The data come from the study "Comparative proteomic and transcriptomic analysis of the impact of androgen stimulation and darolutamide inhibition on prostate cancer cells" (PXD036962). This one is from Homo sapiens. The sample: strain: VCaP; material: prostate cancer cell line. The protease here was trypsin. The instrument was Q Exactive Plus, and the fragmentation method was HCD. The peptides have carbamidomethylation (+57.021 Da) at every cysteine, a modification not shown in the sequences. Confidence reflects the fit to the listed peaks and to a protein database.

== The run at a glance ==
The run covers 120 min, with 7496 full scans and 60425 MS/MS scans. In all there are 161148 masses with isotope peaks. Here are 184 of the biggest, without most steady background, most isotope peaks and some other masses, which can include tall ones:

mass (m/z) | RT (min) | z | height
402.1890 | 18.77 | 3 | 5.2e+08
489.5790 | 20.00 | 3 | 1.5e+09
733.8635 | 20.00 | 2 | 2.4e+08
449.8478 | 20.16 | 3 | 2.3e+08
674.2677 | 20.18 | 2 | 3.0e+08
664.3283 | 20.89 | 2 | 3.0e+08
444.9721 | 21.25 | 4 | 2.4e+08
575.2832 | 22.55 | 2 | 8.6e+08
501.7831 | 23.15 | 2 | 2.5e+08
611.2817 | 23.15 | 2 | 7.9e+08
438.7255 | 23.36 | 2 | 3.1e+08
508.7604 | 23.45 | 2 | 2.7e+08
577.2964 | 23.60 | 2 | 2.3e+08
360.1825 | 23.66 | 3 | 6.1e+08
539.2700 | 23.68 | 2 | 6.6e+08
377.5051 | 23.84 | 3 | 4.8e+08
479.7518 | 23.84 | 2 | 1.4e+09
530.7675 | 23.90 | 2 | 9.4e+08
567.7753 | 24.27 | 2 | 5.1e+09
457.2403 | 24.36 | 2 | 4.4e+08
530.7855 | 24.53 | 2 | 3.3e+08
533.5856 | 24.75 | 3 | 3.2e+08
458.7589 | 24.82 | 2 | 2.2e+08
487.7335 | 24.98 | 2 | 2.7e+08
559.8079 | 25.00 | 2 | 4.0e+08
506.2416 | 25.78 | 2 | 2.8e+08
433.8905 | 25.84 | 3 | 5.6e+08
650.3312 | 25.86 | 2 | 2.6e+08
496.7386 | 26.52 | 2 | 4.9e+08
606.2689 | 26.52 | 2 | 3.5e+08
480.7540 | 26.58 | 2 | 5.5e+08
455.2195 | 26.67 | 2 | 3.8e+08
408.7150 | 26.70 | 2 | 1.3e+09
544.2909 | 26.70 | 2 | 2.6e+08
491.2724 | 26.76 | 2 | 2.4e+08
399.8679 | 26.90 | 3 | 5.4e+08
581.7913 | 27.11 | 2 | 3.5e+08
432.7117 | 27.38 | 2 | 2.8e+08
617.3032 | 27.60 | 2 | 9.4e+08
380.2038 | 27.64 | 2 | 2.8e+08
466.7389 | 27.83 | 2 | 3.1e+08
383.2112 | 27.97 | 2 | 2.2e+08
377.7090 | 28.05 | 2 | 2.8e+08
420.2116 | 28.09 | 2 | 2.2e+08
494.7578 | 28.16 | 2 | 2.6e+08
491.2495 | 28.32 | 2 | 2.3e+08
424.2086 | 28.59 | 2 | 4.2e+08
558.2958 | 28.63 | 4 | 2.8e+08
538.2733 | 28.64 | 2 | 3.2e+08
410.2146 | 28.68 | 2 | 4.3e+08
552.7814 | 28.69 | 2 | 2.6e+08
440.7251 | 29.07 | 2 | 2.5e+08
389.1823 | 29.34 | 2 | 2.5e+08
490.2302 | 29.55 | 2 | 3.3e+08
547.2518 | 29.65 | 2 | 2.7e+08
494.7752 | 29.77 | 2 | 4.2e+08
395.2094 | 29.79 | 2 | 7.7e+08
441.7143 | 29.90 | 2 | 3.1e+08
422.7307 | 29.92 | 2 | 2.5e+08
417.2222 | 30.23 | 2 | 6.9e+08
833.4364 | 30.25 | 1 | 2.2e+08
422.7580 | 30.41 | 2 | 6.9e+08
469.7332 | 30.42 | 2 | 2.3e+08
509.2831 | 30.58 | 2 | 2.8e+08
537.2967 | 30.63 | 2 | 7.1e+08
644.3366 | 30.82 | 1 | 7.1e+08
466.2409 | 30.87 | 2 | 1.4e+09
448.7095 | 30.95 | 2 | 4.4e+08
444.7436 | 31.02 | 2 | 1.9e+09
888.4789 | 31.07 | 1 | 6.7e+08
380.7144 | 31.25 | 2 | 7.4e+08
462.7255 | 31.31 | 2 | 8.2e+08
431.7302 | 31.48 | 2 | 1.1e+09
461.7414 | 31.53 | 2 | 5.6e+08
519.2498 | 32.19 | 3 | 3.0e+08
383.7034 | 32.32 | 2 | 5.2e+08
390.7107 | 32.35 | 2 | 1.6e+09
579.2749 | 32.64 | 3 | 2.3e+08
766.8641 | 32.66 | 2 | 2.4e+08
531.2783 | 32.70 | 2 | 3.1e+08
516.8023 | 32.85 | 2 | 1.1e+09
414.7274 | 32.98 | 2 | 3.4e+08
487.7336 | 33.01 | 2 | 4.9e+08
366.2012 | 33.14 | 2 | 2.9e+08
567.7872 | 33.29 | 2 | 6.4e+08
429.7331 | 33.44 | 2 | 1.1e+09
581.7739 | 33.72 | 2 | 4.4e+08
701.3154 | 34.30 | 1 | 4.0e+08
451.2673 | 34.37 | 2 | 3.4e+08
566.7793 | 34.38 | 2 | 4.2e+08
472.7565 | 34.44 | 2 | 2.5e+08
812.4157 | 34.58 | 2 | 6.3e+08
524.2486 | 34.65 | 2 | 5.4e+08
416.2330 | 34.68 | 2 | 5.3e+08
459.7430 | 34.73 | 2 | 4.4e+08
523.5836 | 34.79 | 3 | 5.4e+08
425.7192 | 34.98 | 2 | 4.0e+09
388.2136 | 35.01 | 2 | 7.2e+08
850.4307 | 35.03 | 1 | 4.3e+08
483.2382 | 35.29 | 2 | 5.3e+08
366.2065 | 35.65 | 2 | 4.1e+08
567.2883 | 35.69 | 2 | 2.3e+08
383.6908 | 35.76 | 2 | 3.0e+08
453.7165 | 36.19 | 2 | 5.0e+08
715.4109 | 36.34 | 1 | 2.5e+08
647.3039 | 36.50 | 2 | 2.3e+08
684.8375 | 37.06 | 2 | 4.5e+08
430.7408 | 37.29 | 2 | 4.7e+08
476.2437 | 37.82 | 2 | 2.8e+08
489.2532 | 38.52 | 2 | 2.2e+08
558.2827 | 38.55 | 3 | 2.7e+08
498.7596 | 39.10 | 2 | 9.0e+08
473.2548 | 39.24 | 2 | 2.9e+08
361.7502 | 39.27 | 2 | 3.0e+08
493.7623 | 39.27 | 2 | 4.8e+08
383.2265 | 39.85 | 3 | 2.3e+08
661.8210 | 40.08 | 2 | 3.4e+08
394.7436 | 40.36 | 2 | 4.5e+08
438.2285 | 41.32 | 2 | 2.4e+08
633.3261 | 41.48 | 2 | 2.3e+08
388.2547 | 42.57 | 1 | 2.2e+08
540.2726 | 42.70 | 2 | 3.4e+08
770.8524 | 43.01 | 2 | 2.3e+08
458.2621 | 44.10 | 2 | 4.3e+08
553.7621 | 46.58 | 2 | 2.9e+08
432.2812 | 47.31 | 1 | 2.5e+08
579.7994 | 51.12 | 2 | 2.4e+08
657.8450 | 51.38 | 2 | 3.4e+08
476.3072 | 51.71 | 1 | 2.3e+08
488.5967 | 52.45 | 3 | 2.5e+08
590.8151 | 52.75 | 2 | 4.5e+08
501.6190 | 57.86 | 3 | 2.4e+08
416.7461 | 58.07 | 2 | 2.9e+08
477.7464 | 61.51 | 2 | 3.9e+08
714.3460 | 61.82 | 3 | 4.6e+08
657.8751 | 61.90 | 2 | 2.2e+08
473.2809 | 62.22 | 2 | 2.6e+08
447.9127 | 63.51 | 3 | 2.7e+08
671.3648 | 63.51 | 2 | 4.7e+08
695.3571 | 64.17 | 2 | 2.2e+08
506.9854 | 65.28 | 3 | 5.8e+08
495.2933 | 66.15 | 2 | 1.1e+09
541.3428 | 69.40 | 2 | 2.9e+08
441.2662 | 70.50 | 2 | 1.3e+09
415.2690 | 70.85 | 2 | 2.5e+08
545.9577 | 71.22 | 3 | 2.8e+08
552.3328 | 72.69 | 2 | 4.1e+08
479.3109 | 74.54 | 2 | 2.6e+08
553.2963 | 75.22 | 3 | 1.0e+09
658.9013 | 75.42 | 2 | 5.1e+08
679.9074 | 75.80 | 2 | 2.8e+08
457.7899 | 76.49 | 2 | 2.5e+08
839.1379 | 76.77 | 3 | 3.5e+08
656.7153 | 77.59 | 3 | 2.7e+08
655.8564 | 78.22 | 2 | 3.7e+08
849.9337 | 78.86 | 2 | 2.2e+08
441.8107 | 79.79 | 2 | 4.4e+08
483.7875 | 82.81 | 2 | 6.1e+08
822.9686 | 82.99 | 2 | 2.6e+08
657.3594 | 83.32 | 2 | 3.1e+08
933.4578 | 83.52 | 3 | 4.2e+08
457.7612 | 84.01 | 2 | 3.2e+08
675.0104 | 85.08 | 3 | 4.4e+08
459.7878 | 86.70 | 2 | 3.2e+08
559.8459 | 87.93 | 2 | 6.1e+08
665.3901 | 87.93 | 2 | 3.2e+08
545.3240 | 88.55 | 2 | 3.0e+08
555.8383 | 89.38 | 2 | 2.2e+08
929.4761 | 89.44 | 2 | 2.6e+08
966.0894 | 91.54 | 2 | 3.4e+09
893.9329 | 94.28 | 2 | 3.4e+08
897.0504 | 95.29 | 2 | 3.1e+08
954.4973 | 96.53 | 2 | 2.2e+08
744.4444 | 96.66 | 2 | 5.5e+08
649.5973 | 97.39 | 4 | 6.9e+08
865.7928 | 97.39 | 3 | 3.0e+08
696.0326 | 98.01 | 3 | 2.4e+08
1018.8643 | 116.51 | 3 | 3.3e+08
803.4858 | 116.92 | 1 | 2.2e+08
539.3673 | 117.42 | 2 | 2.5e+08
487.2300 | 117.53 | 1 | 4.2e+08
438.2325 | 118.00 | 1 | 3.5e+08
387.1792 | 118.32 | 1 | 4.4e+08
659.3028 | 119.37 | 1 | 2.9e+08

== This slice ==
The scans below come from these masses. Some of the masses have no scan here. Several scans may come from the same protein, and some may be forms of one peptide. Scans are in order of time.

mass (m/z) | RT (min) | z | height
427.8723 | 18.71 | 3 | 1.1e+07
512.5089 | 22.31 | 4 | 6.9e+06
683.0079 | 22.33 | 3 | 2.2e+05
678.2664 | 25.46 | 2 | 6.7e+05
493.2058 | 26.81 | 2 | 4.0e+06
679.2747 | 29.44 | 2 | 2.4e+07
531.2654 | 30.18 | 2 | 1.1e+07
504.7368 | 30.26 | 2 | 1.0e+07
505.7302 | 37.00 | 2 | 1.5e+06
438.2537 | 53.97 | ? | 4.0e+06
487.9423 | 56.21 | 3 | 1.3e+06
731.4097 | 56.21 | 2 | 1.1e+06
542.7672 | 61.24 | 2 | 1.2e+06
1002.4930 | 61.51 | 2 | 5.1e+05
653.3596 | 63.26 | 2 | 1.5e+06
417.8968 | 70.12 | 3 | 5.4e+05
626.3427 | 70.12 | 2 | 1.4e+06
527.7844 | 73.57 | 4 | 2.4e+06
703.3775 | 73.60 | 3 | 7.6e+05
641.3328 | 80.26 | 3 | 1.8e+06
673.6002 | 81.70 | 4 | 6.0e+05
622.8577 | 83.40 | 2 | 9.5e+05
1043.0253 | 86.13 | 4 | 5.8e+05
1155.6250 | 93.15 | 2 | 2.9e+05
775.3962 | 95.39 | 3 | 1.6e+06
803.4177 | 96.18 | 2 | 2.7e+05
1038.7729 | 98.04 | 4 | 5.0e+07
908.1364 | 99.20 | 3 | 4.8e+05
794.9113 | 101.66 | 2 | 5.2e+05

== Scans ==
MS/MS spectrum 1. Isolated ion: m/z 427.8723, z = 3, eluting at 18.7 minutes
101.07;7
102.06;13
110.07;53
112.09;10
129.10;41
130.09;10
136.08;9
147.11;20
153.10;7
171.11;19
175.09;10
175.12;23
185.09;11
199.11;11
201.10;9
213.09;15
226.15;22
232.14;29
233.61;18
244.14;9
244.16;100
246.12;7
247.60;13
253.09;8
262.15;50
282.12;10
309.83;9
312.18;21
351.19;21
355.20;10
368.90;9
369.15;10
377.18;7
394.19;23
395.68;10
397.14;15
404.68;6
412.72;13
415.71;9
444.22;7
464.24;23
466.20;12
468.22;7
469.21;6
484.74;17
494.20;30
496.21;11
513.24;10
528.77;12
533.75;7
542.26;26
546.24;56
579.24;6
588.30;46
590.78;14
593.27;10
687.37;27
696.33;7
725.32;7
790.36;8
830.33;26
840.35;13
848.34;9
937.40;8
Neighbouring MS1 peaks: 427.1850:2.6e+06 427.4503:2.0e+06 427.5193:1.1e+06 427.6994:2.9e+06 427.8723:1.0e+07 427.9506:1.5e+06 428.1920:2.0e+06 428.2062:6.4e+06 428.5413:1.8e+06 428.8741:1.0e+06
Proposed sequence: TPDSGHVSQEPK (almost certain, 99%)
Source protein: Rap1 GTPase-activating protein 1 (RAP1GAP, P47736)
Annotation: 101.07 (imm(Q)), 102.06 (imm(E)), 110.07 (imm(H)), 129.10 (y1-H2O), 130.09 (y1-NH3), 147.11 (y1), 171.11 (a2), 199.11 (b2), 226.15 (y2-H2O), 244.16 (y2), 282.12 (internal SGH), 355.20 (y3-H2O), 394.19 (y11^3), 397.14 (internal DSGH), 412.72 (y7^2), 484.74 (y9^2), 494.20 (internal PDSGH), 533.75 (y10-NH3^2), 542.26 (y10^2), 588.30 (y5), 590.78 (y11^2), 593.27 (internal PDSGHV), 687.37 (y6)

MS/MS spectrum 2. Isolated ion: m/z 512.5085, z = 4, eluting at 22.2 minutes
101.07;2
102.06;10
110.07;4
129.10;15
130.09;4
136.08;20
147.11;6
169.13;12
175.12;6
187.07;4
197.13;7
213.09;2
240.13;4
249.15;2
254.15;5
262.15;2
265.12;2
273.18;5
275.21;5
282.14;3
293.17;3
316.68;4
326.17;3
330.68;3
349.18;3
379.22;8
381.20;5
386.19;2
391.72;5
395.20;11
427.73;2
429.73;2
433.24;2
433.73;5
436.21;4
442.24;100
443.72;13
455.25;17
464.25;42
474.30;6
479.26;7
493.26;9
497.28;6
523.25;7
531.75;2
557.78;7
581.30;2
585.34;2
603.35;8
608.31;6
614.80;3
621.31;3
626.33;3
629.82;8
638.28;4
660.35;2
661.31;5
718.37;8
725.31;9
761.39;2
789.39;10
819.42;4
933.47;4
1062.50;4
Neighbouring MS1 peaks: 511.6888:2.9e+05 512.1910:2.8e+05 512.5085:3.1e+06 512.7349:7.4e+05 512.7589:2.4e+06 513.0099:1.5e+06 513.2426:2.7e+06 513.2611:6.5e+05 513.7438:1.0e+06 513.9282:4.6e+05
Proposed sequence: RKPDYEPVENTDEAQKK (almost certain, 99%)
Source protein: ADP-ribosylation factor GTPase-activating protein 3 (ARFGAP3, Q9NP61)
Annotation: 101.07 (imm(Q)), 102.06 (imm(E)), 129.10 (y1-H2O), 130.09 (y1-NH3), 136.08 (imm(Y)), 147.11 (y1), 249.15 (b4^2), 275.21 (y2), 293.17 (y5-H2O^2), 326.17 (internal EPV), 330.68 (b5^2), 386.19 (b6-H2O^2), 395.20 (b6^2), 443.72 (b7^2), 474.30 (y4), 493.26 (b8^2), 497.28 (b4), 531.75 (y9^2), 557.78 (b9^2), 585.34 (y5-H2O), 603.35 (y5), 614.80 (b10^2), 629.82 (y11^2), 660.35 (b5), 718.37 (y6), 789.39 (b6), 819.42 (y7), 933.47 (y8), 1062.50 (y9)

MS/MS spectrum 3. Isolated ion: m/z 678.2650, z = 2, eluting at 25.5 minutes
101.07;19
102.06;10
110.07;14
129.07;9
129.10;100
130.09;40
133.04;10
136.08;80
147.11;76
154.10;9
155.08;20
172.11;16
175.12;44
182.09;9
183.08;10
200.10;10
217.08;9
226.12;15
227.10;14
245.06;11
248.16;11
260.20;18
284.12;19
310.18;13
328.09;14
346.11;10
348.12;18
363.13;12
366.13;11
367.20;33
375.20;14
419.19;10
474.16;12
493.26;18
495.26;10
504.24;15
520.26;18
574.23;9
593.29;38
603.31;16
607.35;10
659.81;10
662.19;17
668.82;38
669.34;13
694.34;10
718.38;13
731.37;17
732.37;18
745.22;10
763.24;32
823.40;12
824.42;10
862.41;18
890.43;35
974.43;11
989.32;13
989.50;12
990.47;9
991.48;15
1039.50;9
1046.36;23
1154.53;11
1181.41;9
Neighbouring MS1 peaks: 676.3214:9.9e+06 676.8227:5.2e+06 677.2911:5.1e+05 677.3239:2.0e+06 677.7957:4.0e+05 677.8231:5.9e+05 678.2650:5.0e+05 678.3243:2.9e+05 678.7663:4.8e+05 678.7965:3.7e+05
Proposed sequence: M(ox)D(-h2o)CQETPEGYK (highly likely, 90%)
Source protein: Filamin-B (FLNB, O75369)
Annotation: 101.07 (imm(Q)), 102.06 (imm(E)), 129.10 (y1-H2O), 130.09 (y1-NH3), 133.04 (imm(C(cam))), 136.08 (imm(Y)), 147.11 (y1), 245.06 (b2), 284.12 (internal PEG), 310.18 (y2), 367.20 (y3), 593.29 (y5), 662.19 (b5), 694.34 (y6), 745.22 (b6-H2O), 763.24 (b6), 1046.36 (b9)

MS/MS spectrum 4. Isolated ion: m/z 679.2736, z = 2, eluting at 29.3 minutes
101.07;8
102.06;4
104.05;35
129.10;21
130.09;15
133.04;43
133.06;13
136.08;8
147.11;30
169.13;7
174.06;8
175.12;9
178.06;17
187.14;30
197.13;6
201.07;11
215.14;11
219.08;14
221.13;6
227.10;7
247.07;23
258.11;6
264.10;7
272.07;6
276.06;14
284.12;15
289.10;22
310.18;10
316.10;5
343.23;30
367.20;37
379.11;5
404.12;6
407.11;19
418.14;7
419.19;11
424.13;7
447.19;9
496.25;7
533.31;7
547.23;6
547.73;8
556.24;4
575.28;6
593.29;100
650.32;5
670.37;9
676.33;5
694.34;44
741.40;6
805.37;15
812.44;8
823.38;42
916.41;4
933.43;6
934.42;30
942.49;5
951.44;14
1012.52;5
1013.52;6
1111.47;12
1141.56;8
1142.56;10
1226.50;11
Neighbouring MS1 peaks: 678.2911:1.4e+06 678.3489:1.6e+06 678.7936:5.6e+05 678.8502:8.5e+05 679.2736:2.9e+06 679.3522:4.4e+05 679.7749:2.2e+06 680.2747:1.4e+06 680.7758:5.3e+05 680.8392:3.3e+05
Relative to scan 3, the neutral mass is about 2.02 Da heavier. The peaks in common include that scan's y1, y2, y3, y5 and y6. Moved by the same mass: that scan's b2 to 247.07.
Proposed sequence: MDCQETPEGYK (almost certain, 99%)
Source protein: Filamin-B (FLNB, O75369)
Annotation: 101.07 (imm(Q)), 102.06 (imm(E)), 104.05 (imm(M)), 129.10 (y1-H2O), 130.09 (y1-NH3), 133.04 (imm(C(cam))), 136.08 (imm(Y)), 147.11 (y1), 219.08 (a2), 227.10 (internal PE), 247.07 (b2), 258.11 (internal QE), 276.06 (internal DC), 284.12 (internal PEG), 289.10 (internal CQ), 310.18 (y2), 367.20 (y3), 379.11 (a3), 404.12 (internal DCQ), 407.11 (b3), 418.14 (internal CQE), 447.19 (internal PEGY), 547.23 (y9-H2O^2), 547.73 (y9-NH3^2), 556.24 (y9^2), 575.28 (y5-H2O), 593.29 (y5), 676.33 (y6-H2O), 694.34 (y6), 805.37 (y7-H2O), 823.38 (y7), 933.43 (y8-H2O), 934.42 (y8-NH3), 951.44 (y8), 1111.47 (y9), 1226.50 (y10)

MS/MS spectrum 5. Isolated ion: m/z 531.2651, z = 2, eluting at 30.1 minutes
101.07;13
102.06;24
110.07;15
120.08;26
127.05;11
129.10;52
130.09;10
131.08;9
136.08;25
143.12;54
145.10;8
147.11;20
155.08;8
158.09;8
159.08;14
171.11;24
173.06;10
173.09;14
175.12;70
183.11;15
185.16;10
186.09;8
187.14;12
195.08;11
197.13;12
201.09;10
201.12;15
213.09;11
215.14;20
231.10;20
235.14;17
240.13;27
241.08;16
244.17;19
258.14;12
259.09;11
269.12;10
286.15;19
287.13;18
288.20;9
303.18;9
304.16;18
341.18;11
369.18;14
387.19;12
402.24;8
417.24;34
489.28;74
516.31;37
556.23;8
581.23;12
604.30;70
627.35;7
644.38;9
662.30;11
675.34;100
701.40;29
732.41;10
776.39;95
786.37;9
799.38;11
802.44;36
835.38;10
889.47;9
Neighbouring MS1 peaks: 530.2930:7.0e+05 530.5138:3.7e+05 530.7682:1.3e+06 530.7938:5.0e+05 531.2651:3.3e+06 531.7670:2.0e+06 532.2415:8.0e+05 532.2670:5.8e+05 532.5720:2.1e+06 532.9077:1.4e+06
Proposed sequence: GDLTADSVQR (almost certain, 99%)
Source protein: Guided entry of tail-anchored proteins factor CAMLG (CAMLG, P49069)
Annotation: 101.07 (imm(Q)), 158.09 (y1-NH3), 173.06 (b2), 175.12 (y1), 258.14 (a3), 303.18 (y2), 369.18 (b4-H2O), 387.19 (b4), 402.24 (y3), 489.28 (y4), 604.30 (y5), 675.34 (y6), 776.39 (y7), 889.47 (y8)

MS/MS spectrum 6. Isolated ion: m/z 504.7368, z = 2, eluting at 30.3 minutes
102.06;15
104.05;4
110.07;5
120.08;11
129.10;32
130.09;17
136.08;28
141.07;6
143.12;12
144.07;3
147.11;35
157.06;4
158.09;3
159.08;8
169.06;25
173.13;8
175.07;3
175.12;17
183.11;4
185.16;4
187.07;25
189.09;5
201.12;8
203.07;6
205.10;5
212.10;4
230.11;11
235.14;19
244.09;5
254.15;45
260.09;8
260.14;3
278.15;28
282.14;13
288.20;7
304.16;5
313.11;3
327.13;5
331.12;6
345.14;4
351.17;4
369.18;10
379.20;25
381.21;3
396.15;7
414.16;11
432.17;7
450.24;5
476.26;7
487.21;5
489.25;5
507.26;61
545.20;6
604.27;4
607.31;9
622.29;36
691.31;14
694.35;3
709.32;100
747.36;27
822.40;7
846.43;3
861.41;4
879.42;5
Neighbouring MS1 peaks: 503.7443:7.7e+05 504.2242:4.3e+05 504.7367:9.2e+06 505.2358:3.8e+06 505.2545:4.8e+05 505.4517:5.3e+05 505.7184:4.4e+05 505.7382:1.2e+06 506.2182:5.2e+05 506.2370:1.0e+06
Proposed sequence: EGISDGATMK (almost certain, 99%)
Source protein: RAC-beta serine/threonine-protein kinase (AKT2, P31751)
Annotation: 102.06 (a1), 104.05 (imm(M)), 129.10 (y1-H2O), 130.09 (y1-NH3), 147.11 (y1), 159.08 (a2), 169.06 (b2-H2O), 173.13 (internal IS-CO), 175.07 (internal SD-CO), 183.11 (internal IS-H2O), 187.07 (b2), 201.12 (internal IS), 203.07 (internal SD), 212.10 (internal GAT-H2O), 230.11 (internal GAT), 244.09 (internal DGA), 260.09 (internal SDG), 260.14 (y2-H2O), 278.15 (y2), 282.14 (b3-H2O), 331.12 (internal SDGA), 345.14 (internal DGAT), 369.18 (b4-H2O), 379.20 (y3), 450.24 (y4), 489.25 (y5-H2O), 507.26 (y5), 604.27 (y6-H2O), 622.29 (y6), 691.31 (y7-H2O), 709.32 (y7), 822.40 (y8), 861.41 (y9-H2O), 879.42 (y9)

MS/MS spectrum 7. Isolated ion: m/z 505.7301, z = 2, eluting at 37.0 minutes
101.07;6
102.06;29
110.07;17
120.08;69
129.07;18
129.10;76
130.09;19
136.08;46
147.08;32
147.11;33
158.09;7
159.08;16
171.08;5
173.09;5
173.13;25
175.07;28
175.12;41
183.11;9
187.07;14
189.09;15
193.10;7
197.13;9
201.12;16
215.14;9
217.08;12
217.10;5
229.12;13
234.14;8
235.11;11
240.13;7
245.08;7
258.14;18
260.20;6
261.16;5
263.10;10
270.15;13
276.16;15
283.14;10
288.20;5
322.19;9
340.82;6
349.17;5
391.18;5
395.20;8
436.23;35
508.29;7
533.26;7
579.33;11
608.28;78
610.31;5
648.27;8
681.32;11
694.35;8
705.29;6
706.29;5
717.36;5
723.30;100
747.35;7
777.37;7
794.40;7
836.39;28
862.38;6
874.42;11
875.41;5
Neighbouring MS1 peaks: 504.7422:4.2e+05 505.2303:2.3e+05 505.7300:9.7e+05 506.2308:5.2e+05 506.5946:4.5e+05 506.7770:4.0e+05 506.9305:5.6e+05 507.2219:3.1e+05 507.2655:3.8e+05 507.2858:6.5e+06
Proposed sequence: SSLN(deam)GDNFR (almost certain, 99%)
Source protein: Leucyl-cystinyl aminopeptidase (LNPEP, Q9UIQ6)
Annotation: 120.08 (imm(F)), 147.08 (a2), 158.09 (y1-NH3), 173.13 (internal SL-CO), 175.07 (b2), 175.12 (y1), 183.11 (internal SL-H2O), 201.12 (internal SL), 229.12 (internal LN(deam)), 270.15 (b3-H2O), 322.19 (y2), 436.23 (y3), 608.28 (y5), 705.29 (y6-H2O), 706.29 (y6-NH3), 723.30 (y6), 836.39 (y7)

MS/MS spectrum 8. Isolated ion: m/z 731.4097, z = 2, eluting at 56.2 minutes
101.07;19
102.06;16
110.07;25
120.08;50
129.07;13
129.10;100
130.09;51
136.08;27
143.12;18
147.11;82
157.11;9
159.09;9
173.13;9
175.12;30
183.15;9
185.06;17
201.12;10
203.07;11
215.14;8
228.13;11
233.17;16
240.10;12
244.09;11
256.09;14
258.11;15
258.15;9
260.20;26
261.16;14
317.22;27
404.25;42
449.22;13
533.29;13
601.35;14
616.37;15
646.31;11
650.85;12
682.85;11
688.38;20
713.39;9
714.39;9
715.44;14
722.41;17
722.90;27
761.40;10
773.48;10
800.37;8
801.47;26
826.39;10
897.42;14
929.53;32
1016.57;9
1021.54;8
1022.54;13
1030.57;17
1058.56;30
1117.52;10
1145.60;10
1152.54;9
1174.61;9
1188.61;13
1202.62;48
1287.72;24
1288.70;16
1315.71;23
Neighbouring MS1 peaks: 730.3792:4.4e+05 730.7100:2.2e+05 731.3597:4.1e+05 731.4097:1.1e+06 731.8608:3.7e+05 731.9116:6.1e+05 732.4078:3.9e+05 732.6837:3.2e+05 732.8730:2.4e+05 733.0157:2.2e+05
Proposed sequence: RLTVMSLQESGLK (almost certain, 99%)
Source protein: Filamin-B (FLNB, O75369)
Annotation: 101.07 (imm(Q)), 102.06 (imm(E)), 129.10 (y1-H2O), 130.09 (y1-NH3), 147.11 (y1), 173.13 (internal TV-CO), 201.12 (internal TV), 215.14 (internal LT), 240.10 (internal QE-H2O), 258.11 (internal QE), 258.15 (internal SGL), 260.20 (y2), 317.22 (y3), 404.25 (y4), 533.29 (y5), 601.35 (b5), 688.38 (b6), 722.41 (precursor-H2O^2), 722.90 (precursor-NH3^2), 801.47 (b7), 929.53 (b8), 1030.57 (a9), 1058.56 (b9), 1145.60 (b10), 1174.61 (y11-H2O), 1202.62 (b11), 1287.72 (a12), 1315.71 (b12)
Likely interfering peptide: AHASPFSGALTPSAPPGPEMNR (3+), giving 175.12 (y1), 800.37 (y7), 826.39 (b9), 897.42 (y8), 1152.54 (y11)

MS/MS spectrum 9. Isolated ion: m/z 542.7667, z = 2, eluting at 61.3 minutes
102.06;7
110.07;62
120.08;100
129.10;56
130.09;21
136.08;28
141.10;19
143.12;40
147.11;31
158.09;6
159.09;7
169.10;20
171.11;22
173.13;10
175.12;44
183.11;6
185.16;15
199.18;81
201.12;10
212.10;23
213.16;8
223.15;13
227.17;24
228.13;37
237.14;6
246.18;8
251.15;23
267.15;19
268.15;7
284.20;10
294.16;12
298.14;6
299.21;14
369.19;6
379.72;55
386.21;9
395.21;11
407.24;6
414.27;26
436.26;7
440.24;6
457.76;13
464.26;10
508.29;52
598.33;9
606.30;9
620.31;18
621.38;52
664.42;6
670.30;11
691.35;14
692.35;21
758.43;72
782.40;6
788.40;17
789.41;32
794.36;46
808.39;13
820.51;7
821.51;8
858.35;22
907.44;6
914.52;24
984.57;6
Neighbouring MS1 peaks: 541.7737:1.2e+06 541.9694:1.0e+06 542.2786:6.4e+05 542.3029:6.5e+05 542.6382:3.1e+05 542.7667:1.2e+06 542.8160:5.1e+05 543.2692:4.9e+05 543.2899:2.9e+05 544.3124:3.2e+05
Proposed sequence: LLGMSFM(ox)NR (highly likely, 90%)
Source protein: Leucyl-cystinyl aminopeptidase (LNPEP, Q9UIQ6)
Annotation: 120.08 (imm(F)), 158.09 (y1-NH3), 175.12 (y1), 199.18 (a2), 227.17 (b2), 284.20 (b3), 606.30 (y5-CH4SO), 670.30 (y5), 794.36 (y7-CH4SO), 858.35 (y7)
Likely interfering peptide: GLGVHLSFVR (2+), giving 171.11 (b2), 228.13 (b3), 464.26 (b5), 508.29 (y4), 758.43 (y6), 914.52 (y8)

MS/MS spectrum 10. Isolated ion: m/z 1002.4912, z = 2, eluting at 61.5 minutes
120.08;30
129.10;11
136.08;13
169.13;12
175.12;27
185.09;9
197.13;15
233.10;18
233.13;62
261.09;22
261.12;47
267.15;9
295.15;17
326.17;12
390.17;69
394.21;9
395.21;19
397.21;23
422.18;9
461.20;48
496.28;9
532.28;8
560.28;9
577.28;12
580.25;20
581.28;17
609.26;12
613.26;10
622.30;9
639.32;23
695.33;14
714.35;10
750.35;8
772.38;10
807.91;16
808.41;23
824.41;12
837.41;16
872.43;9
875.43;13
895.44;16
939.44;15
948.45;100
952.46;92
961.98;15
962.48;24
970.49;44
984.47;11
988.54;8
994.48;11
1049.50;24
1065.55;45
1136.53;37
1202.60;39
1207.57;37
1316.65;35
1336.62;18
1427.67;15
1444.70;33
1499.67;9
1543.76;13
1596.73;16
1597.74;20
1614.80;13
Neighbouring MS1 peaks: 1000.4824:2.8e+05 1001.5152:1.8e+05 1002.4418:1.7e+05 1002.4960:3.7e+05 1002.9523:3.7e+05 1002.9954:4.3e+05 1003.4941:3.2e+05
Proposed sequence: M(ox)IEAVQNHIGSLNWGYR (almost certain, 99%)
Source protein: Thioredoxin reductase 1, cytoplasmic (TXNRD1, Q16881)
Annotation: 136.08 (imm(Y)), 175.12 (y1), 197.13 (b2-CH4SO), 233.13 (a2), 261.12 (b2), 326.17 (b3-CH4SO), 390.17 (b3), 395.21 (y3), 397.21 (b4-CH4SO), 461.20 (b4), 496.28 (b5-CH4SO), 532.28 (a5), 560.28 (b5), 581.28 (y4), 695.33 (y5), 714.35 (y12-NH3^2), 772.38 (y13^2), 807.91 (y14^2), 808.41 (y6), 872.43 (y15^2), 875.43 (b8-CH4SO), 895.44 (y7), 939.44 (b8), 952.46 (y8), 970.49 (precursor-CH4SO^2), 1065.55 (y9), 1202.60 (y10), 1316.65 (y11), 1427.67 (y12-NH3), 1444.70 (y12), 1543.76 (y13), 1614.80 (y14)

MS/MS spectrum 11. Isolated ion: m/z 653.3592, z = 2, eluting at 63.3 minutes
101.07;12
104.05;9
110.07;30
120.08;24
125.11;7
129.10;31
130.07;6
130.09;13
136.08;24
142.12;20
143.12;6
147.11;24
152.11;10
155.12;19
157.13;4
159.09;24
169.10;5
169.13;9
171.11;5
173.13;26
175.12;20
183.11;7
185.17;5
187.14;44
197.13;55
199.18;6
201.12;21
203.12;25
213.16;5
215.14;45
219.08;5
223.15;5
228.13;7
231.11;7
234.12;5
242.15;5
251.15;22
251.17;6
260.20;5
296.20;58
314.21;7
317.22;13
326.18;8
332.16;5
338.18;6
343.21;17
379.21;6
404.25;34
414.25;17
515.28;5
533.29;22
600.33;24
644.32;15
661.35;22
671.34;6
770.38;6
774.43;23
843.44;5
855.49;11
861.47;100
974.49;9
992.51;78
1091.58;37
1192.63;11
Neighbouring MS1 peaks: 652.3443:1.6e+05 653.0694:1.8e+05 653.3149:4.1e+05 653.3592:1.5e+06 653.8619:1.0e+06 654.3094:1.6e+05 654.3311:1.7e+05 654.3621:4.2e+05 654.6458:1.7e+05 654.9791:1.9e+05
Relative to scan 8, the neutral mass is about 156.10 Da lighter. Shared peaks include scan 8's y1, y2, y3, y4 and y5.
Proposed sequence: LTVMSLQESGLK (almost certain, 99%)
Source protein: Filamin-B (FLNB, O75369)
Annotation: 101.07 (imm(Q)), 104.05 (imm(M)), 129.10 (y1-H2O), 130.09 (y1-NH3), 143.12 (internal GL-CO), 147.11 (y1), 171.11 (internal GL), 173.13 (internal TV-CO), 183.11 (internal TV-H2O), 187.14 (a2), 197.13 (b2-H2O), 201.12 (internal TV), 203.12 (internal VM-CO), 215.14 (b2), 219.08 (internal MS), 231.11 (internal VM), 242.15 (internal LQ), 260.20 (y2), 296.20 (b3-H2O), 314.21 (b3), 317.22 (y3), 332.16 (internal TVM), 379.21 (y7-NH3^2), 404.25 (y4), 515.28 (y5-H2O), 533.29 (y5), 644.32 (y6-NH3), 661.35 (y6), 774.43 (y7), 861.47 (y8), 974.49 (y9-H2O), 992.51 (y9), 1091.58 (y10), 1192.63 (y11)

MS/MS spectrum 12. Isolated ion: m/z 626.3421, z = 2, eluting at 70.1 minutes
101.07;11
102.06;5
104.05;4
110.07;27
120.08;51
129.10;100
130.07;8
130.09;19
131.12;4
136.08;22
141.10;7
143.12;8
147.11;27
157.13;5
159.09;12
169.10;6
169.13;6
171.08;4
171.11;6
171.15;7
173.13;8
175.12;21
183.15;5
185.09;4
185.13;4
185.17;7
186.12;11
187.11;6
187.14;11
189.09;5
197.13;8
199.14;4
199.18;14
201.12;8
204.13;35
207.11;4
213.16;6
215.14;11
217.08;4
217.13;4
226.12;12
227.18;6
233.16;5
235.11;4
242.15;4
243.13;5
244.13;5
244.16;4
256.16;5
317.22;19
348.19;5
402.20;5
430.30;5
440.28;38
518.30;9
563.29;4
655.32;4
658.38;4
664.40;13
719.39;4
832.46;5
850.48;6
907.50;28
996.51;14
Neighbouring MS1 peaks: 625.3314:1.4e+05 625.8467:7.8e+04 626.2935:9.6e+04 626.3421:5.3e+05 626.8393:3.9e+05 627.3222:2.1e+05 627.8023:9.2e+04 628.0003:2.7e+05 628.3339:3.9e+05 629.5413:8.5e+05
Proposed sequence: TDKGWSFLLGK (almost certain, 99%)
Source protein: Leucyl-cystinyl aminopeptidase (LNPEP, Q9UIQ6)
Annotation: 120.08 (imm(F)), 129.10 (y1-H2O), 130.09 (y1-NH3), 147.11 (y1), 159.09 (imm(W)), 186.12 (y2-H2O), 187.11 (y2-NH3), 189.09 (a2), 204.13 (y2), 217.08 (b2), 317.22 (y3), 348.19 (internal SFL), 402.20 (b4), 430.30 (y4), 518.30 (y9^2), 664.40 (y6), 850.48 (y7), 907.50 (y8)

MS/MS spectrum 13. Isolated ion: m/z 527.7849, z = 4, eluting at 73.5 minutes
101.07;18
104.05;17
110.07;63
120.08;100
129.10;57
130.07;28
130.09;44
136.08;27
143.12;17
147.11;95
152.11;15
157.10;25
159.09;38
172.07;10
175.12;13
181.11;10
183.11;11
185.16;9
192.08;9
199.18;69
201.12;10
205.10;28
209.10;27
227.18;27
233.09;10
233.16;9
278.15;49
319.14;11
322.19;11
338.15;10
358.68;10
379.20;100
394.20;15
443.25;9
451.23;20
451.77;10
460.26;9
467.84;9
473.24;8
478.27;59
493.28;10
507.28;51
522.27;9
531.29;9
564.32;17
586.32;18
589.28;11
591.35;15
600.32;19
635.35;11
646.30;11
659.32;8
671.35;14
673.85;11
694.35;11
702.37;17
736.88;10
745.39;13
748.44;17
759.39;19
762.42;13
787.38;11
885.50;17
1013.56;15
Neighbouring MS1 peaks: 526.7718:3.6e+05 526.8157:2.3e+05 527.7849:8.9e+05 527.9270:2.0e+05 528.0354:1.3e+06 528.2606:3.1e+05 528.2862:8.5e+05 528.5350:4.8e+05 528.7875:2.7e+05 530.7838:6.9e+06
Proposed sequence: IIAHELAHQWFGNLVTMK (almost certain, 99%)
Source protein: Leucyl-cystinyl aminopeptidase (LNPEP, Q9UIQ6)
Annotation: 101.07 (imm(Q)), 104.05 (imm(M)), 110.07 (imm(H)), 120.08 (imm(F)), 129.10 (y1-H2O), 130.09 (y1-NH3), 147.11 (y1), 159.09 (imm(W)), 172.07 (internal GN), 181.11 (internal AH-CO), 183.11 (internal VT-H2O), 199.18 (a2), 201.12 (internal VT), 205.10 (internal TM-CO), 209.10 (internal AH), 227.18 (b2), 233.09 (internal TM), 278.15 (y2), 319.14 (internal FGN), 322.19 (internal IAH), 338.15 (internal AHE), 379.20 (y3), 443.25 (b8^2), 451.23 (internal IAHE), 460.26 (y4-H2O), 478.27 (y4), 507.28 (b9^2), 564.32 (b5), 591.35 (y5), 600.32 (b10^2), 673.85 (b11^2), 702.37 (b12^2), 745.39 (y7-NH3), 748.44 (b7), 759.39 (b13^2), 762.42 (y7), 885.50 (b8), 1013.56 (b9)

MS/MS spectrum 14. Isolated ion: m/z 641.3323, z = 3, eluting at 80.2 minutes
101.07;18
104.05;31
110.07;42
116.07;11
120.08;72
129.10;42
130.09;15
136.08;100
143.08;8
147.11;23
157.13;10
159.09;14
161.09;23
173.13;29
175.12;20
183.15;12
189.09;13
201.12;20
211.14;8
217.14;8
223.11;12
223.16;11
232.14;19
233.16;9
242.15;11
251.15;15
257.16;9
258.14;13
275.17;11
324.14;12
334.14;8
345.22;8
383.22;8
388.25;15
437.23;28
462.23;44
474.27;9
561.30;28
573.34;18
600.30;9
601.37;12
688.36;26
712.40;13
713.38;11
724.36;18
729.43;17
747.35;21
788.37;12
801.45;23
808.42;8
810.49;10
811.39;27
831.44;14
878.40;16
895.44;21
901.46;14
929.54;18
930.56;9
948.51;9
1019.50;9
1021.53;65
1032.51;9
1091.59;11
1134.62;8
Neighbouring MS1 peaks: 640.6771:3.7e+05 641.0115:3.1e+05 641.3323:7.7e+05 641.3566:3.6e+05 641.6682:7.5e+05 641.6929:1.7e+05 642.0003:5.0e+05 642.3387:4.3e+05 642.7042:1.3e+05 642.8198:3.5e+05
Proposed sequence: TSYLWHIPLSYVTEGR (almost certain, 99%)
Source protein: Leucyl-cystinyl aminopeptidase (LNPEP, Q9UIQ6)
Annotation: 110.07 (imm(H)), 136.08 (imm(Y)), 159.09 (imm(W)), 161.09 (a2), 175.12 (y1), 189.09 (b2), 223.11 (y4-NH3^2), 232.14 (y2), 334.14 (b3-H2O), 437.23 (internal LWH), 462.23 (y4), 561.30 (y5), 600.30 (internal YLWH), 724.36 (y6), 788.37 (b6), 811.39 (y7), 901.46 (b7), 1021.53 (y9), 1134.62 (y10)

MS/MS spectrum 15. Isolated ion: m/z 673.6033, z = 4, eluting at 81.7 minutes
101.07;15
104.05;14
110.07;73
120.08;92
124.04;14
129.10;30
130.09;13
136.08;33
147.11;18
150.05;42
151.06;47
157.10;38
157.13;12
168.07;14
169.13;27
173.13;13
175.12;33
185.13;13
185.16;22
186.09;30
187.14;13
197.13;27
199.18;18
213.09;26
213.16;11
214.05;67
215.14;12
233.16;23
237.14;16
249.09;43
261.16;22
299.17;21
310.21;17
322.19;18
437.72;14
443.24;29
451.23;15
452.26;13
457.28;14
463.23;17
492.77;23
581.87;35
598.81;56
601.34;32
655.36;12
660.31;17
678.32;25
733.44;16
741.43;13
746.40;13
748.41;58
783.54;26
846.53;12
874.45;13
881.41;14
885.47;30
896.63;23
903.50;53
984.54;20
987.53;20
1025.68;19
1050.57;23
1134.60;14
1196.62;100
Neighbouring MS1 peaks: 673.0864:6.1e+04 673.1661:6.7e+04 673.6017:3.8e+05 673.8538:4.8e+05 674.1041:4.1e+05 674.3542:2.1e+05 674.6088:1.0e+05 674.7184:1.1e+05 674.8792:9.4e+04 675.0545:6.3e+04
Proposed sequence: TM(ox)PDLHSQPVLFIPDVHFANLQR (highly likely, 90%)
Source protein: Grainyhead-like protein 2 homolog (GRHL2, Q6ISB3)
Annotation: 101.07 (imm(Q)), 104.05 (imm(M)), 110.07 (imm(H)), 120.08 (imm(F)), 175.12 (y1), 249.09 (b2), 299.17 (internal ANL), 310.21 (internal PVL), 443.24 (y7^2), 457.28 (internal PVLF), 463.23 (internal PDLH), 492.77 (y8^2), 598.81 (y10^2), 601.34 (y5), 655.36 (y11^2), 678.32 (internal PDLHSQ), 748.41 (y6), 885.47 (y7), 984.54 (y8), 1196.62 (y10)

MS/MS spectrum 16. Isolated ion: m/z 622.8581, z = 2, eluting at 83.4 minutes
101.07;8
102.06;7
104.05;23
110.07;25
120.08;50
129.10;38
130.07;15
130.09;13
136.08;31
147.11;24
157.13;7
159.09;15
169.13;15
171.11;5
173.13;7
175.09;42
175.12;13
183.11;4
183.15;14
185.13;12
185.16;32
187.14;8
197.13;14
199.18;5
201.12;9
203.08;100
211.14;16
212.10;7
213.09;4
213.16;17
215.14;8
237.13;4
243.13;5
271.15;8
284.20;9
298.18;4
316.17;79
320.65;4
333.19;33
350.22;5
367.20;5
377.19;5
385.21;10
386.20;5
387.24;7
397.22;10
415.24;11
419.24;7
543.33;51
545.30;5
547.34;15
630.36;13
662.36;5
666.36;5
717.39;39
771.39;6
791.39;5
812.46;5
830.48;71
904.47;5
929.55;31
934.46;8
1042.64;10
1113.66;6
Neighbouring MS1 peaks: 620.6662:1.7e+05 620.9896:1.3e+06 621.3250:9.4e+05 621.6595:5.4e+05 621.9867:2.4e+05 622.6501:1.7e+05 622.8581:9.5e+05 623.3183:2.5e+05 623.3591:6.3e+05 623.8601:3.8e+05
Proposed sequence: MALVLSSPLWK (almost certain, 99%)
Source protein: Zinc finger ZZ-type and EF-hand domain-containing protein 1 (ZZEF1, O43149)
Annotation: 104.05 (imm(M)), 129.10 (y1-H2O), 130.09 (y1-NH3), 147.11 (y1), 157.13 (internal AL-CO), 159.09 (imm(W)), 173.13 (internal LS-CO), 175.09 (a2), 183.11 (internal LS-H2O), 183.15 (internal PL-CO), 185.13 (internal AL), 185.16 (internal LV-CO), 201.12 (internal LS), 203.08 (b2), 211.14 (internal PL), 213.16 (internal LV), 284.20 (internal ALV), 298.18 (internal SPL), 316.17 (b3), 333.19 (y2), 385.21 (internal LSSP), 387.24 (a4), 397.22 (b4-H2O), 415.24 (b4), 543.33 (y4), 630.36 (y5), 717.39 (y6), 812.46 (y7-H2O), 830.48 (y7), 929.55 (y8), 1113.66 (y10)

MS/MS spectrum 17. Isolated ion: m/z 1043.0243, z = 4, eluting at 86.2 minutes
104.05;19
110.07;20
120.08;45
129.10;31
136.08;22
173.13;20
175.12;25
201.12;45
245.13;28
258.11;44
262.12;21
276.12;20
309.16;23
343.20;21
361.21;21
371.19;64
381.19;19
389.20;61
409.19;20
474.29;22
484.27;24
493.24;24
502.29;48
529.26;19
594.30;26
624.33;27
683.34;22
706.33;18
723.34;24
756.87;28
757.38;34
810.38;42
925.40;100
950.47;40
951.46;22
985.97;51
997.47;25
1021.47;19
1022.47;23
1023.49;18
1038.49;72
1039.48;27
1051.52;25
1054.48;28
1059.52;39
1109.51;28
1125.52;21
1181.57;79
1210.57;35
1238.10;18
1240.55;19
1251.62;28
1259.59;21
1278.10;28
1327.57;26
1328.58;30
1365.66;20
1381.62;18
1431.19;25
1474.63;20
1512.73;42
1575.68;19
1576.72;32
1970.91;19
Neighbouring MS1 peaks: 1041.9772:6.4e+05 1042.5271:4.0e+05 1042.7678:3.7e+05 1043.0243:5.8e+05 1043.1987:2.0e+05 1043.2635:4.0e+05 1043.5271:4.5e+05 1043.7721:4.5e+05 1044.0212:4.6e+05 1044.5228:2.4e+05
Proposed sequence: AALPSHVVTM(ox)LDNFPTNLHPMSQLSAAVTALN(deam)SESNFAR (highly likely, 90%)
Source protein: Citrate synthase, mitochondrial (CS, O75390)
Annotation: 104.05 (imm(M)), 110.07 (imm(H)), 120.08 (imm(F)), 175.12 (y1), 343.20 (internal LSAA), 594.30 (y5), 683.34 (b13^2), 723.34 (y6), 756.87 (b14^2), 757.38 (b14^2+i), 810.38 (y7), 925.40 (y8), 1021.47 (y9-NH3), 1022.47 (y9-NH3+i), 1038.49 (y9), 1039.48 (y20-NH3^2), 1109.51 (y10), 1210.57 (y11), 1251.62 (b12), 1259.59 (b23^2), 1365.66 (b13), 1512.73 (b14)

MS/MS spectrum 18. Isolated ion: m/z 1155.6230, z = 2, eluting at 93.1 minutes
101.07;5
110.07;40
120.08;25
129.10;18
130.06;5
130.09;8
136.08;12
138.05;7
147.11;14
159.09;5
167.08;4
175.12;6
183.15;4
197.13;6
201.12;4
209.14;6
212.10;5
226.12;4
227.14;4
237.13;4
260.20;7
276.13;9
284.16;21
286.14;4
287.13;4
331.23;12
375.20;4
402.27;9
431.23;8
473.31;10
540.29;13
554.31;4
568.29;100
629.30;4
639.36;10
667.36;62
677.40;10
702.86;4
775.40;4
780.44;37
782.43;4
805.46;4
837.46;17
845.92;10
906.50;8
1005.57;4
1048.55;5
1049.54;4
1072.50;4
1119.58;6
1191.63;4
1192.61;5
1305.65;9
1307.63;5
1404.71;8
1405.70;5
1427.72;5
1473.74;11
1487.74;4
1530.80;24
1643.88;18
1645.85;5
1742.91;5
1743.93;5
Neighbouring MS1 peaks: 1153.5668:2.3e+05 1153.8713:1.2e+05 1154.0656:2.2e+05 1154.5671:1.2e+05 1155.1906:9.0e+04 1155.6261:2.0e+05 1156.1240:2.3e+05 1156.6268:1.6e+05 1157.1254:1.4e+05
Proposed sequence: (fo)-VVGFHVLGPNAGEVTQGFAAALK (highly likely, 90%)
Source protein: Thioredoxin reductase 1, cytoplasmic (TXNRD1, Q16881)
Annotation: 101.07 (imm(Q)), 110.07 (imm(H)), 120.08 (imm(F)), 129.10 (y1-H2O), 130.09 (y1-NH3), 147.11 (y1), 201.12 (internal VT), 209.14 (internal HV-CO), 212.10 (internal PN), 227.14 (b2), 237.13 (internal HV), 260.20 (y2), 276.13 (internal GFA), 284.16 (b3), 286.14 (internal GEV), 287.13 (internal TQG), 331.23 (y3), 402.27 (y4), 431.23 (b4), 473.31 (y5), 540.29 (a5), 568.29 (b5), 639.36 (a6), 667.36 (b6), 677.40 (y7), 702.86 (b14^2), 780.44 (b7), 805.46 (y8), 837.46 (b8), 845.92 (b17^2), 906.50 (y9), 1005.57 (y10), 1048.55 (b10), 1119.58 (b11), 1191.63 (y12), 1305.65 (b13), 1404.71 (b14), 1487.74 (b15-H2O), 1530.80 (y16), 1643.88 (y17)

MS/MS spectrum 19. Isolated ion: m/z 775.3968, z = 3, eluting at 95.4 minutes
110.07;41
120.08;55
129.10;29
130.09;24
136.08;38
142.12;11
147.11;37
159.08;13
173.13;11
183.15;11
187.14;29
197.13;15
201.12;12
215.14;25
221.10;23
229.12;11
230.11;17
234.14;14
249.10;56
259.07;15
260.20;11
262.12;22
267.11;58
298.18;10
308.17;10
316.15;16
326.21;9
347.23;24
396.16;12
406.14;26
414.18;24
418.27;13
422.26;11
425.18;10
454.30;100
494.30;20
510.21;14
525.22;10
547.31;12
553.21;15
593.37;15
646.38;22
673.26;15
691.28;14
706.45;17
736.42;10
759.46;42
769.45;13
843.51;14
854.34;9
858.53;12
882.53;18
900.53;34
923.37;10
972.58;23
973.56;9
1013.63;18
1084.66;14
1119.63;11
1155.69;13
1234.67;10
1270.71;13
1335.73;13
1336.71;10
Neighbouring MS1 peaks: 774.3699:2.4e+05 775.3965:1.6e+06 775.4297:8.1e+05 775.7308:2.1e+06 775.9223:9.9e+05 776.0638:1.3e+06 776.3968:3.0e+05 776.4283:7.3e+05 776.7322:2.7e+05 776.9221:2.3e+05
Proposed sequence: EHFNYYSLDAALGHLVFSLK (almost certain, 99%)
Source protein: Rap1 GTPase-activating protein 1 (RAP1GAP, P47736)
Annotation: 110.07 (imm(H)), 120.08 (imm(F)), 129.10 (y1-H2O), 130.09 (y1-NH3), 136.08 (imm(Y)), 147.11 (y1), 173.13 (internal SL-CO), 201.12 (internal SL), 229.12 (internal LD), 249.10 (b2-H2O), 260.20 (y2), 262.12 (internal FN), 267.11 (b2), 316.15 (internal SLD), 347.23 (y3), 396.16 (b3-H2O), 414.18 (b3), 422.26 (y7^2), 425.18 (internal FNY), 494.30 (y4), 510.21 (b4-H2O), 593.37 (y5), 673.26 (b5-H2O), 691.28 (b5), 706.45 (y6), 843.51 (y7), 854.34 (b6), 900.53 (y8), 923.37 (b7-H2O), 1084.66 (y10), 1155.69 (y11), 1270.71 (y12)
Likely interfering peptide: LTTDFNVIVEALSK (2+), giving 215.14 (b2), 234.14 (y2), 418.27 (y4), 547.31 (y5), 646.38 (y6), 759.46 (y7), 858.53 (y8), 972.58 (y9), 1119.63 (y10), 1234.67 (y11)

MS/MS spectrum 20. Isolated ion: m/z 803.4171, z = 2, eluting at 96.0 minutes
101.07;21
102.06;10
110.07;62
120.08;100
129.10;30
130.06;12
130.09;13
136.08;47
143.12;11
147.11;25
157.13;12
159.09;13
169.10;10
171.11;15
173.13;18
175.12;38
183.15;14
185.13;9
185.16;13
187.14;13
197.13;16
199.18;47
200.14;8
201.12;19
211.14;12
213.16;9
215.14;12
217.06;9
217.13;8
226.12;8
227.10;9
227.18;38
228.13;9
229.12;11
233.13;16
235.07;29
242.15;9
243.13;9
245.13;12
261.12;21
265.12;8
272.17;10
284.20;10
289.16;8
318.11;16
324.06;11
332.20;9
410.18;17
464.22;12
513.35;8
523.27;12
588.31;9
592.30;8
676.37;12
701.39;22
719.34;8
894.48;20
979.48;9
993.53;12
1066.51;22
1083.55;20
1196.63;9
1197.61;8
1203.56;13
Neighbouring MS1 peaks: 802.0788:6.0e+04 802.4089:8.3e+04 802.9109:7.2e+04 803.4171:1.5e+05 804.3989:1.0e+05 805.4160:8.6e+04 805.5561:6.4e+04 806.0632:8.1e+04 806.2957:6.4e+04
Proposed sequence: M(ox)STYLVAFIVGEMK selected as M+1 (more likely than not, 75%)
Source protein: Leucyl-cystinyl aminopeptidase (LNPEP, Q9UIQ6), if the peptide is right
Annotation: 102.06 (imm(E)), 120.08 (imm(F)), 129.10 (y1-H2O), 130.09 (y1-NH3), 136.08 (imm(Y)), 147.11 (y1), 217.06 (b2-H2O), 235.07 (b2), 261.12 (y2-NH3), 284.20 (internal LVA), 318.11 (b3-H2O), 332.20 (internal AFI), 464.22 (y4), 676.37 (y6), 894.48 (y8), 993.53 (y9)

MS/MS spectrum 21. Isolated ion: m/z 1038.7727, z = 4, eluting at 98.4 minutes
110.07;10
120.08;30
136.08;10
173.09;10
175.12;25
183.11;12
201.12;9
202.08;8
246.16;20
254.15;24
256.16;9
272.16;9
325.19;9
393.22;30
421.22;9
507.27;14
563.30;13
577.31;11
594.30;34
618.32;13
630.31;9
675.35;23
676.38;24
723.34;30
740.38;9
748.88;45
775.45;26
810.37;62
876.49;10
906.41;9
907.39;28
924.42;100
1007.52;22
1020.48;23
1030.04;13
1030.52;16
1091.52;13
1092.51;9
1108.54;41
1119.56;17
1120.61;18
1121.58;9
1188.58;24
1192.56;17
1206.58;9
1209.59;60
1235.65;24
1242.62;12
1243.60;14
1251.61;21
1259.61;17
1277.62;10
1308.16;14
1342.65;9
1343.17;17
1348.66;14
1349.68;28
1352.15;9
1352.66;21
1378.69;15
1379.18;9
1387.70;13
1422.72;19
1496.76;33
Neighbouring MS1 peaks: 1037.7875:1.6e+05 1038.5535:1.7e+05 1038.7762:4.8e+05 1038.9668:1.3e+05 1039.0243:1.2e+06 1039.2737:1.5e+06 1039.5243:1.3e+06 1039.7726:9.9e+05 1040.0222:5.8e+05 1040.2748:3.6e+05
Compared with scan 17, the neutral mass is about 17.01 Da lighter. The peaks in common include scan 17's y1, y5, y6 and y7.
Proposed sequence: AALPSHVVTMLDNFPTNLHPMSQLSAAVTALNSESNFAR (almost certain, 99%)
Source protein: Citrate synthase, mitochondrial (CS, O75390)
Annotation: 110.07 (imm(H)), 120.08 (imm(F)), 173.09 (internal TA), 175.12 (y1), 183.11 (internal VT-H2O), 201.12 (internal VT), 202.08 (internal NS), 246.16 (y2), 254.15 (internal LSA-H2O), 256.16 (b3), 272.16 (internal LSA), 393.22 (y3), 421.22 (internal PSHV), 507.27 (y4), 563.30 (internal PTNLH), 577.31 (b6), 594.30 (y5), 618.32 (b12^2), 675.35 (b13^2), 676.38 (b7), 723.34 (y6), 740.38 (b14-NH3^2), 748.88 (b14^2), 775.45 (b8), 810.37 (y7), 876.49 (b9), 906.41 (y8-H2O), 907.39 (y8-NH3), 924.42 (y8), 1007.52 (b10), 1020.48 (y9-NH3), 1030.04 (b19^2), 1091.52 (y10-NH3), 1108.54 (y10), 1120.61 (b11), 1192.56 (y11-NH3), 1209.59 (y11), 1235.65 (b12), 1242.62 (b23-H2O^2), 1251.61 (b23^2), 1308.16 (b24^2), 1342.65 (b25-H2O^2), 1343.17 (b25-NH3^2), 1349.68 (b13), 1378.69 (b26-NH3^2), 1422.72 (b27^2), 1496.76 (b14)

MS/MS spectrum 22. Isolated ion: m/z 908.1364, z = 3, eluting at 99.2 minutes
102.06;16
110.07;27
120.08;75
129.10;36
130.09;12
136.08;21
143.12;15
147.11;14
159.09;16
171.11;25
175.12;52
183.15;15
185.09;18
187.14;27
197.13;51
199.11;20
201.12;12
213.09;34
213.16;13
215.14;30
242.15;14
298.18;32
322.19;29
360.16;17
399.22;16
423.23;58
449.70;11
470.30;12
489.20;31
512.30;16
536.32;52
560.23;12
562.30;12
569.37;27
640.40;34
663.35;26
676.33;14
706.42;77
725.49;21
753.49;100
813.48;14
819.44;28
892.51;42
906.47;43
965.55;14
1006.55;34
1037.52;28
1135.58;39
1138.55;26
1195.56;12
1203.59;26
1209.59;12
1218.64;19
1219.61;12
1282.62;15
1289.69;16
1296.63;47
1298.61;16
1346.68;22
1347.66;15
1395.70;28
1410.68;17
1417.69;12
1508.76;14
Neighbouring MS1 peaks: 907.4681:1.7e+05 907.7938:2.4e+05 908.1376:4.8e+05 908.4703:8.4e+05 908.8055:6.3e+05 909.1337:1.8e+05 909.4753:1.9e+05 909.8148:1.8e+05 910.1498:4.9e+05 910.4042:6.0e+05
Proposed sequence: KLDLVAIPDFEAGAM(ox)ENWGLLTFR (almost certain, 99%)
Source protein: Leucyl-cystinyl aminopeptidase (LNPEP, Q9UIQ6)
Annotation: 102.06 (imm(E)), 120.08 (imm(F)), 143.12 (internal VA-CO), 159.09 (imm(W)), 171.11 (internal VA), 175.12 (y1), 185.09 (internal PD-CO), 187.14 (internal LT-CO), 197.13 (internal LT-H2O), 213.09 (internal PD), 213.16 (internal LV), 215.14 (internal LT), 322.19 (y2), 360.16 (internal PDF), 399.22 (internal DLVA), 423.23 (y3), 470.30 (b4), 489.20 (internal PDFE), 536.32 (y4), 560.23 (internal PDFEA), 569.37 (b5), 640.40 (b6), 706.42 (y6), 725.49 (a7), 753.49 (b7), 892.51 (y7), 1006.55 (y8), 1135.58 (y9), 1282.62 (y10), 1346.68 (y12-CH4SO), 1410.68 (y12)

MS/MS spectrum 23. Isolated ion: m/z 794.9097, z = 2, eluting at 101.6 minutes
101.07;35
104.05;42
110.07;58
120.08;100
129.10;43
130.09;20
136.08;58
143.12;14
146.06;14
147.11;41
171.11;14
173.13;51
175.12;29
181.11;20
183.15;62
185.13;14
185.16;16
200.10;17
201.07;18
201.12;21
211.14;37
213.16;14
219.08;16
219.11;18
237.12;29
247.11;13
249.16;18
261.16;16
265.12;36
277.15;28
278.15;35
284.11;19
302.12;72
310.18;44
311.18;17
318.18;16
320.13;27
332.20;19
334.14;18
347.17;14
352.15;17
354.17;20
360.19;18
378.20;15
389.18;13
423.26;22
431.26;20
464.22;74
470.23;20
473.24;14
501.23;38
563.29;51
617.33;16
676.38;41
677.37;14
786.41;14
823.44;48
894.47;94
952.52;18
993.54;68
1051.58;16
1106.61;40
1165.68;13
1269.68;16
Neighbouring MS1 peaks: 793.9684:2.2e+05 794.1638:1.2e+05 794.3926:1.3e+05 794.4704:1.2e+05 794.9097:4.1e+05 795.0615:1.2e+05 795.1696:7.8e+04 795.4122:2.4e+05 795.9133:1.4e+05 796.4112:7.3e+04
Proposed sequence: MSTYLVAFIVGEMK (almost certain, 99%)
Source protein: Leucyl-cystinyl aminopeptidase (LNPEP, Q9UIQ6)
Annotation: 104.05 (imm(M)), 120.08 (imm(F)), 129.10 (y1-H2O), 130.09 (y1-NH3), 136.08 (imm(Y)), 143.12 (internal VA-CO), 147.11 (y1), 171.11 (internal VA), 185.16 (internal LV-CO), 201.07 (b2-H2O), 213.16 (internal LV), 219.08 (b2), 219.11 (internal AF), 237.12 (internal TY-CO), 247.11 (internal TY-H2O), 249.16 (internal YL-CO), 261.16 (internal FI), 265.12 (internal TY), 277.15 (internal YL), 278.15 (y2), 302.12 (b3-H2O), 318.18 (internal VAF), 320.13 (b3), 332.20 (internal AFI), 334.14 (internal STY-H2O), 352.15 (internal STY), 360.19 (internal TYL-H2O), 378.20 (internal TYL), 389.18 (y3-H2O), 431.26 (internal LVAF), 464.22 (y4), 563.29 (y5), 823.44 (y7), 894.47 (y8), 993.54 (y9)

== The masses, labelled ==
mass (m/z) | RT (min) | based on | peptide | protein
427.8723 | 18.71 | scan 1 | TPDSGHVSQEPK | RAP1GAP
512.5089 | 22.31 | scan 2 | RKPDYEPVENTDEAQKK | ARFGAP3
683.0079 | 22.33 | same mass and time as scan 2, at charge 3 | RKPDYEPVENTDEAQKK | ARFGAP3
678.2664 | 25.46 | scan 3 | M(ox)D(-h2o)CQETPEGYK | FLNB
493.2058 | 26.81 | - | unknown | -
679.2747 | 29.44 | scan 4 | MDCQETPEGYK | FLNB
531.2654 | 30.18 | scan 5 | GDLTADSVQR | CAMLG
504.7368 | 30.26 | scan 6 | EGISDGATMK | AKT2
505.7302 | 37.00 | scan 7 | SSLN(deam)GDNFR | LNPEP
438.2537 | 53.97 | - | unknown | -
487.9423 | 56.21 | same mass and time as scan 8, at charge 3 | RLTVMSLQESGLK | FLNB
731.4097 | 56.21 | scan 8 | RLTVMSLQESGLK | FLNB
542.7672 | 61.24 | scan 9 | LLGMSFM(ox)NR | LNPEP
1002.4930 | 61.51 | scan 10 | M(ox)IEAVQNHIGSLNWGYR | TXNRD1
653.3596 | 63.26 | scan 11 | LTVMSLQESGLK | FLNB
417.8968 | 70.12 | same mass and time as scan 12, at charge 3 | TDKGWSFLLGK | LNPEP
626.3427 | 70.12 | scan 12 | TDKGWSFLLGK | LNPEP
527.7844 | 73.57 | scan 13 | IIAHELAHQWFGNLVTMK | LNPEP
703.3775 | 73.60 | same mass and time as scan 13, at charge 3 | IIAHELAHQWFGNLVTMK | LNPEP
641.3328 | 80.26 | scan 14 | TSYLWHIPLSYVTEGR | LNPEP
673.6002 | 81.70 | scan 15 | TM(ox)PDLHSQPVLFIPDVHFANLQR | GRHL2
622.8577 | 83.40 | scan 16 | MALVLSSPLWK | ZZEF1
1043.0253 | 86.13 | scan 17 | AALPSHVVTM(ox)LDNFPTNLHPMSQLSAAVTALN(deam)SESNFAR | CS
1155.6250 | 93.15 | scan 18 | (fo)-VVGFHVLGPNAGEVTQGFAAALK | TXNRD1
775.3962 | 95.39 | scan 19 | EHFNYYSLDAALGHLVFSLK | RAP1GAP
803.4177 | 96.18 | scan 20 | M(ox)STYLVAFIVGEMK selected as M+1 (uncertain) | LNPEP, if the peptide is right
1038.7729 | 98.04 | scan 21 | AALPSHVVTMLDNFPTNLHPMSQLSAAVTALNSESNFAR | CS
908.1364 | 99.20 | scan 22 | KLDLVAIPDFEAGAM(ox)ENWGLLTFR | LNPEP
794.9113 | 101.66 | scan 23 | MSTYLVAFIVGEMK | LNPEP

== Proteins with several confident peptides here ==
- Scans 1 and 19: 2 peptides of Rap1 GTPase-activating protein 1 (RAP1GAP, P47736). These scans cover residues 98-117 and 522-533 of its 663 residues.
- Scans 3, 4, 8 and 11: 3 peptides of Filamin-B (FLNB, O75369). These scans cover residues 2289-2301 and 2429-2439 of its 2602 residues.
- Scans 7, 9, 12, 13, 14, 22 and 23: 7 peptides of Leucyl-cystinyl aminopeptidase (LNPEP, Q9UIQ6). These scans cover residues 76-84, 354-367, 416-439, 461-478, 648-663, 870-880 and 912-920 of its 1025 residues. Scan 20 may belong here too.
- Scans 10 and 18: 2 peptides of Thioredoxin reductase 1, cytoplasmic (TXNRD1, Q16881). These scans cover residues 251-267 and 585-607 of its 649 residues.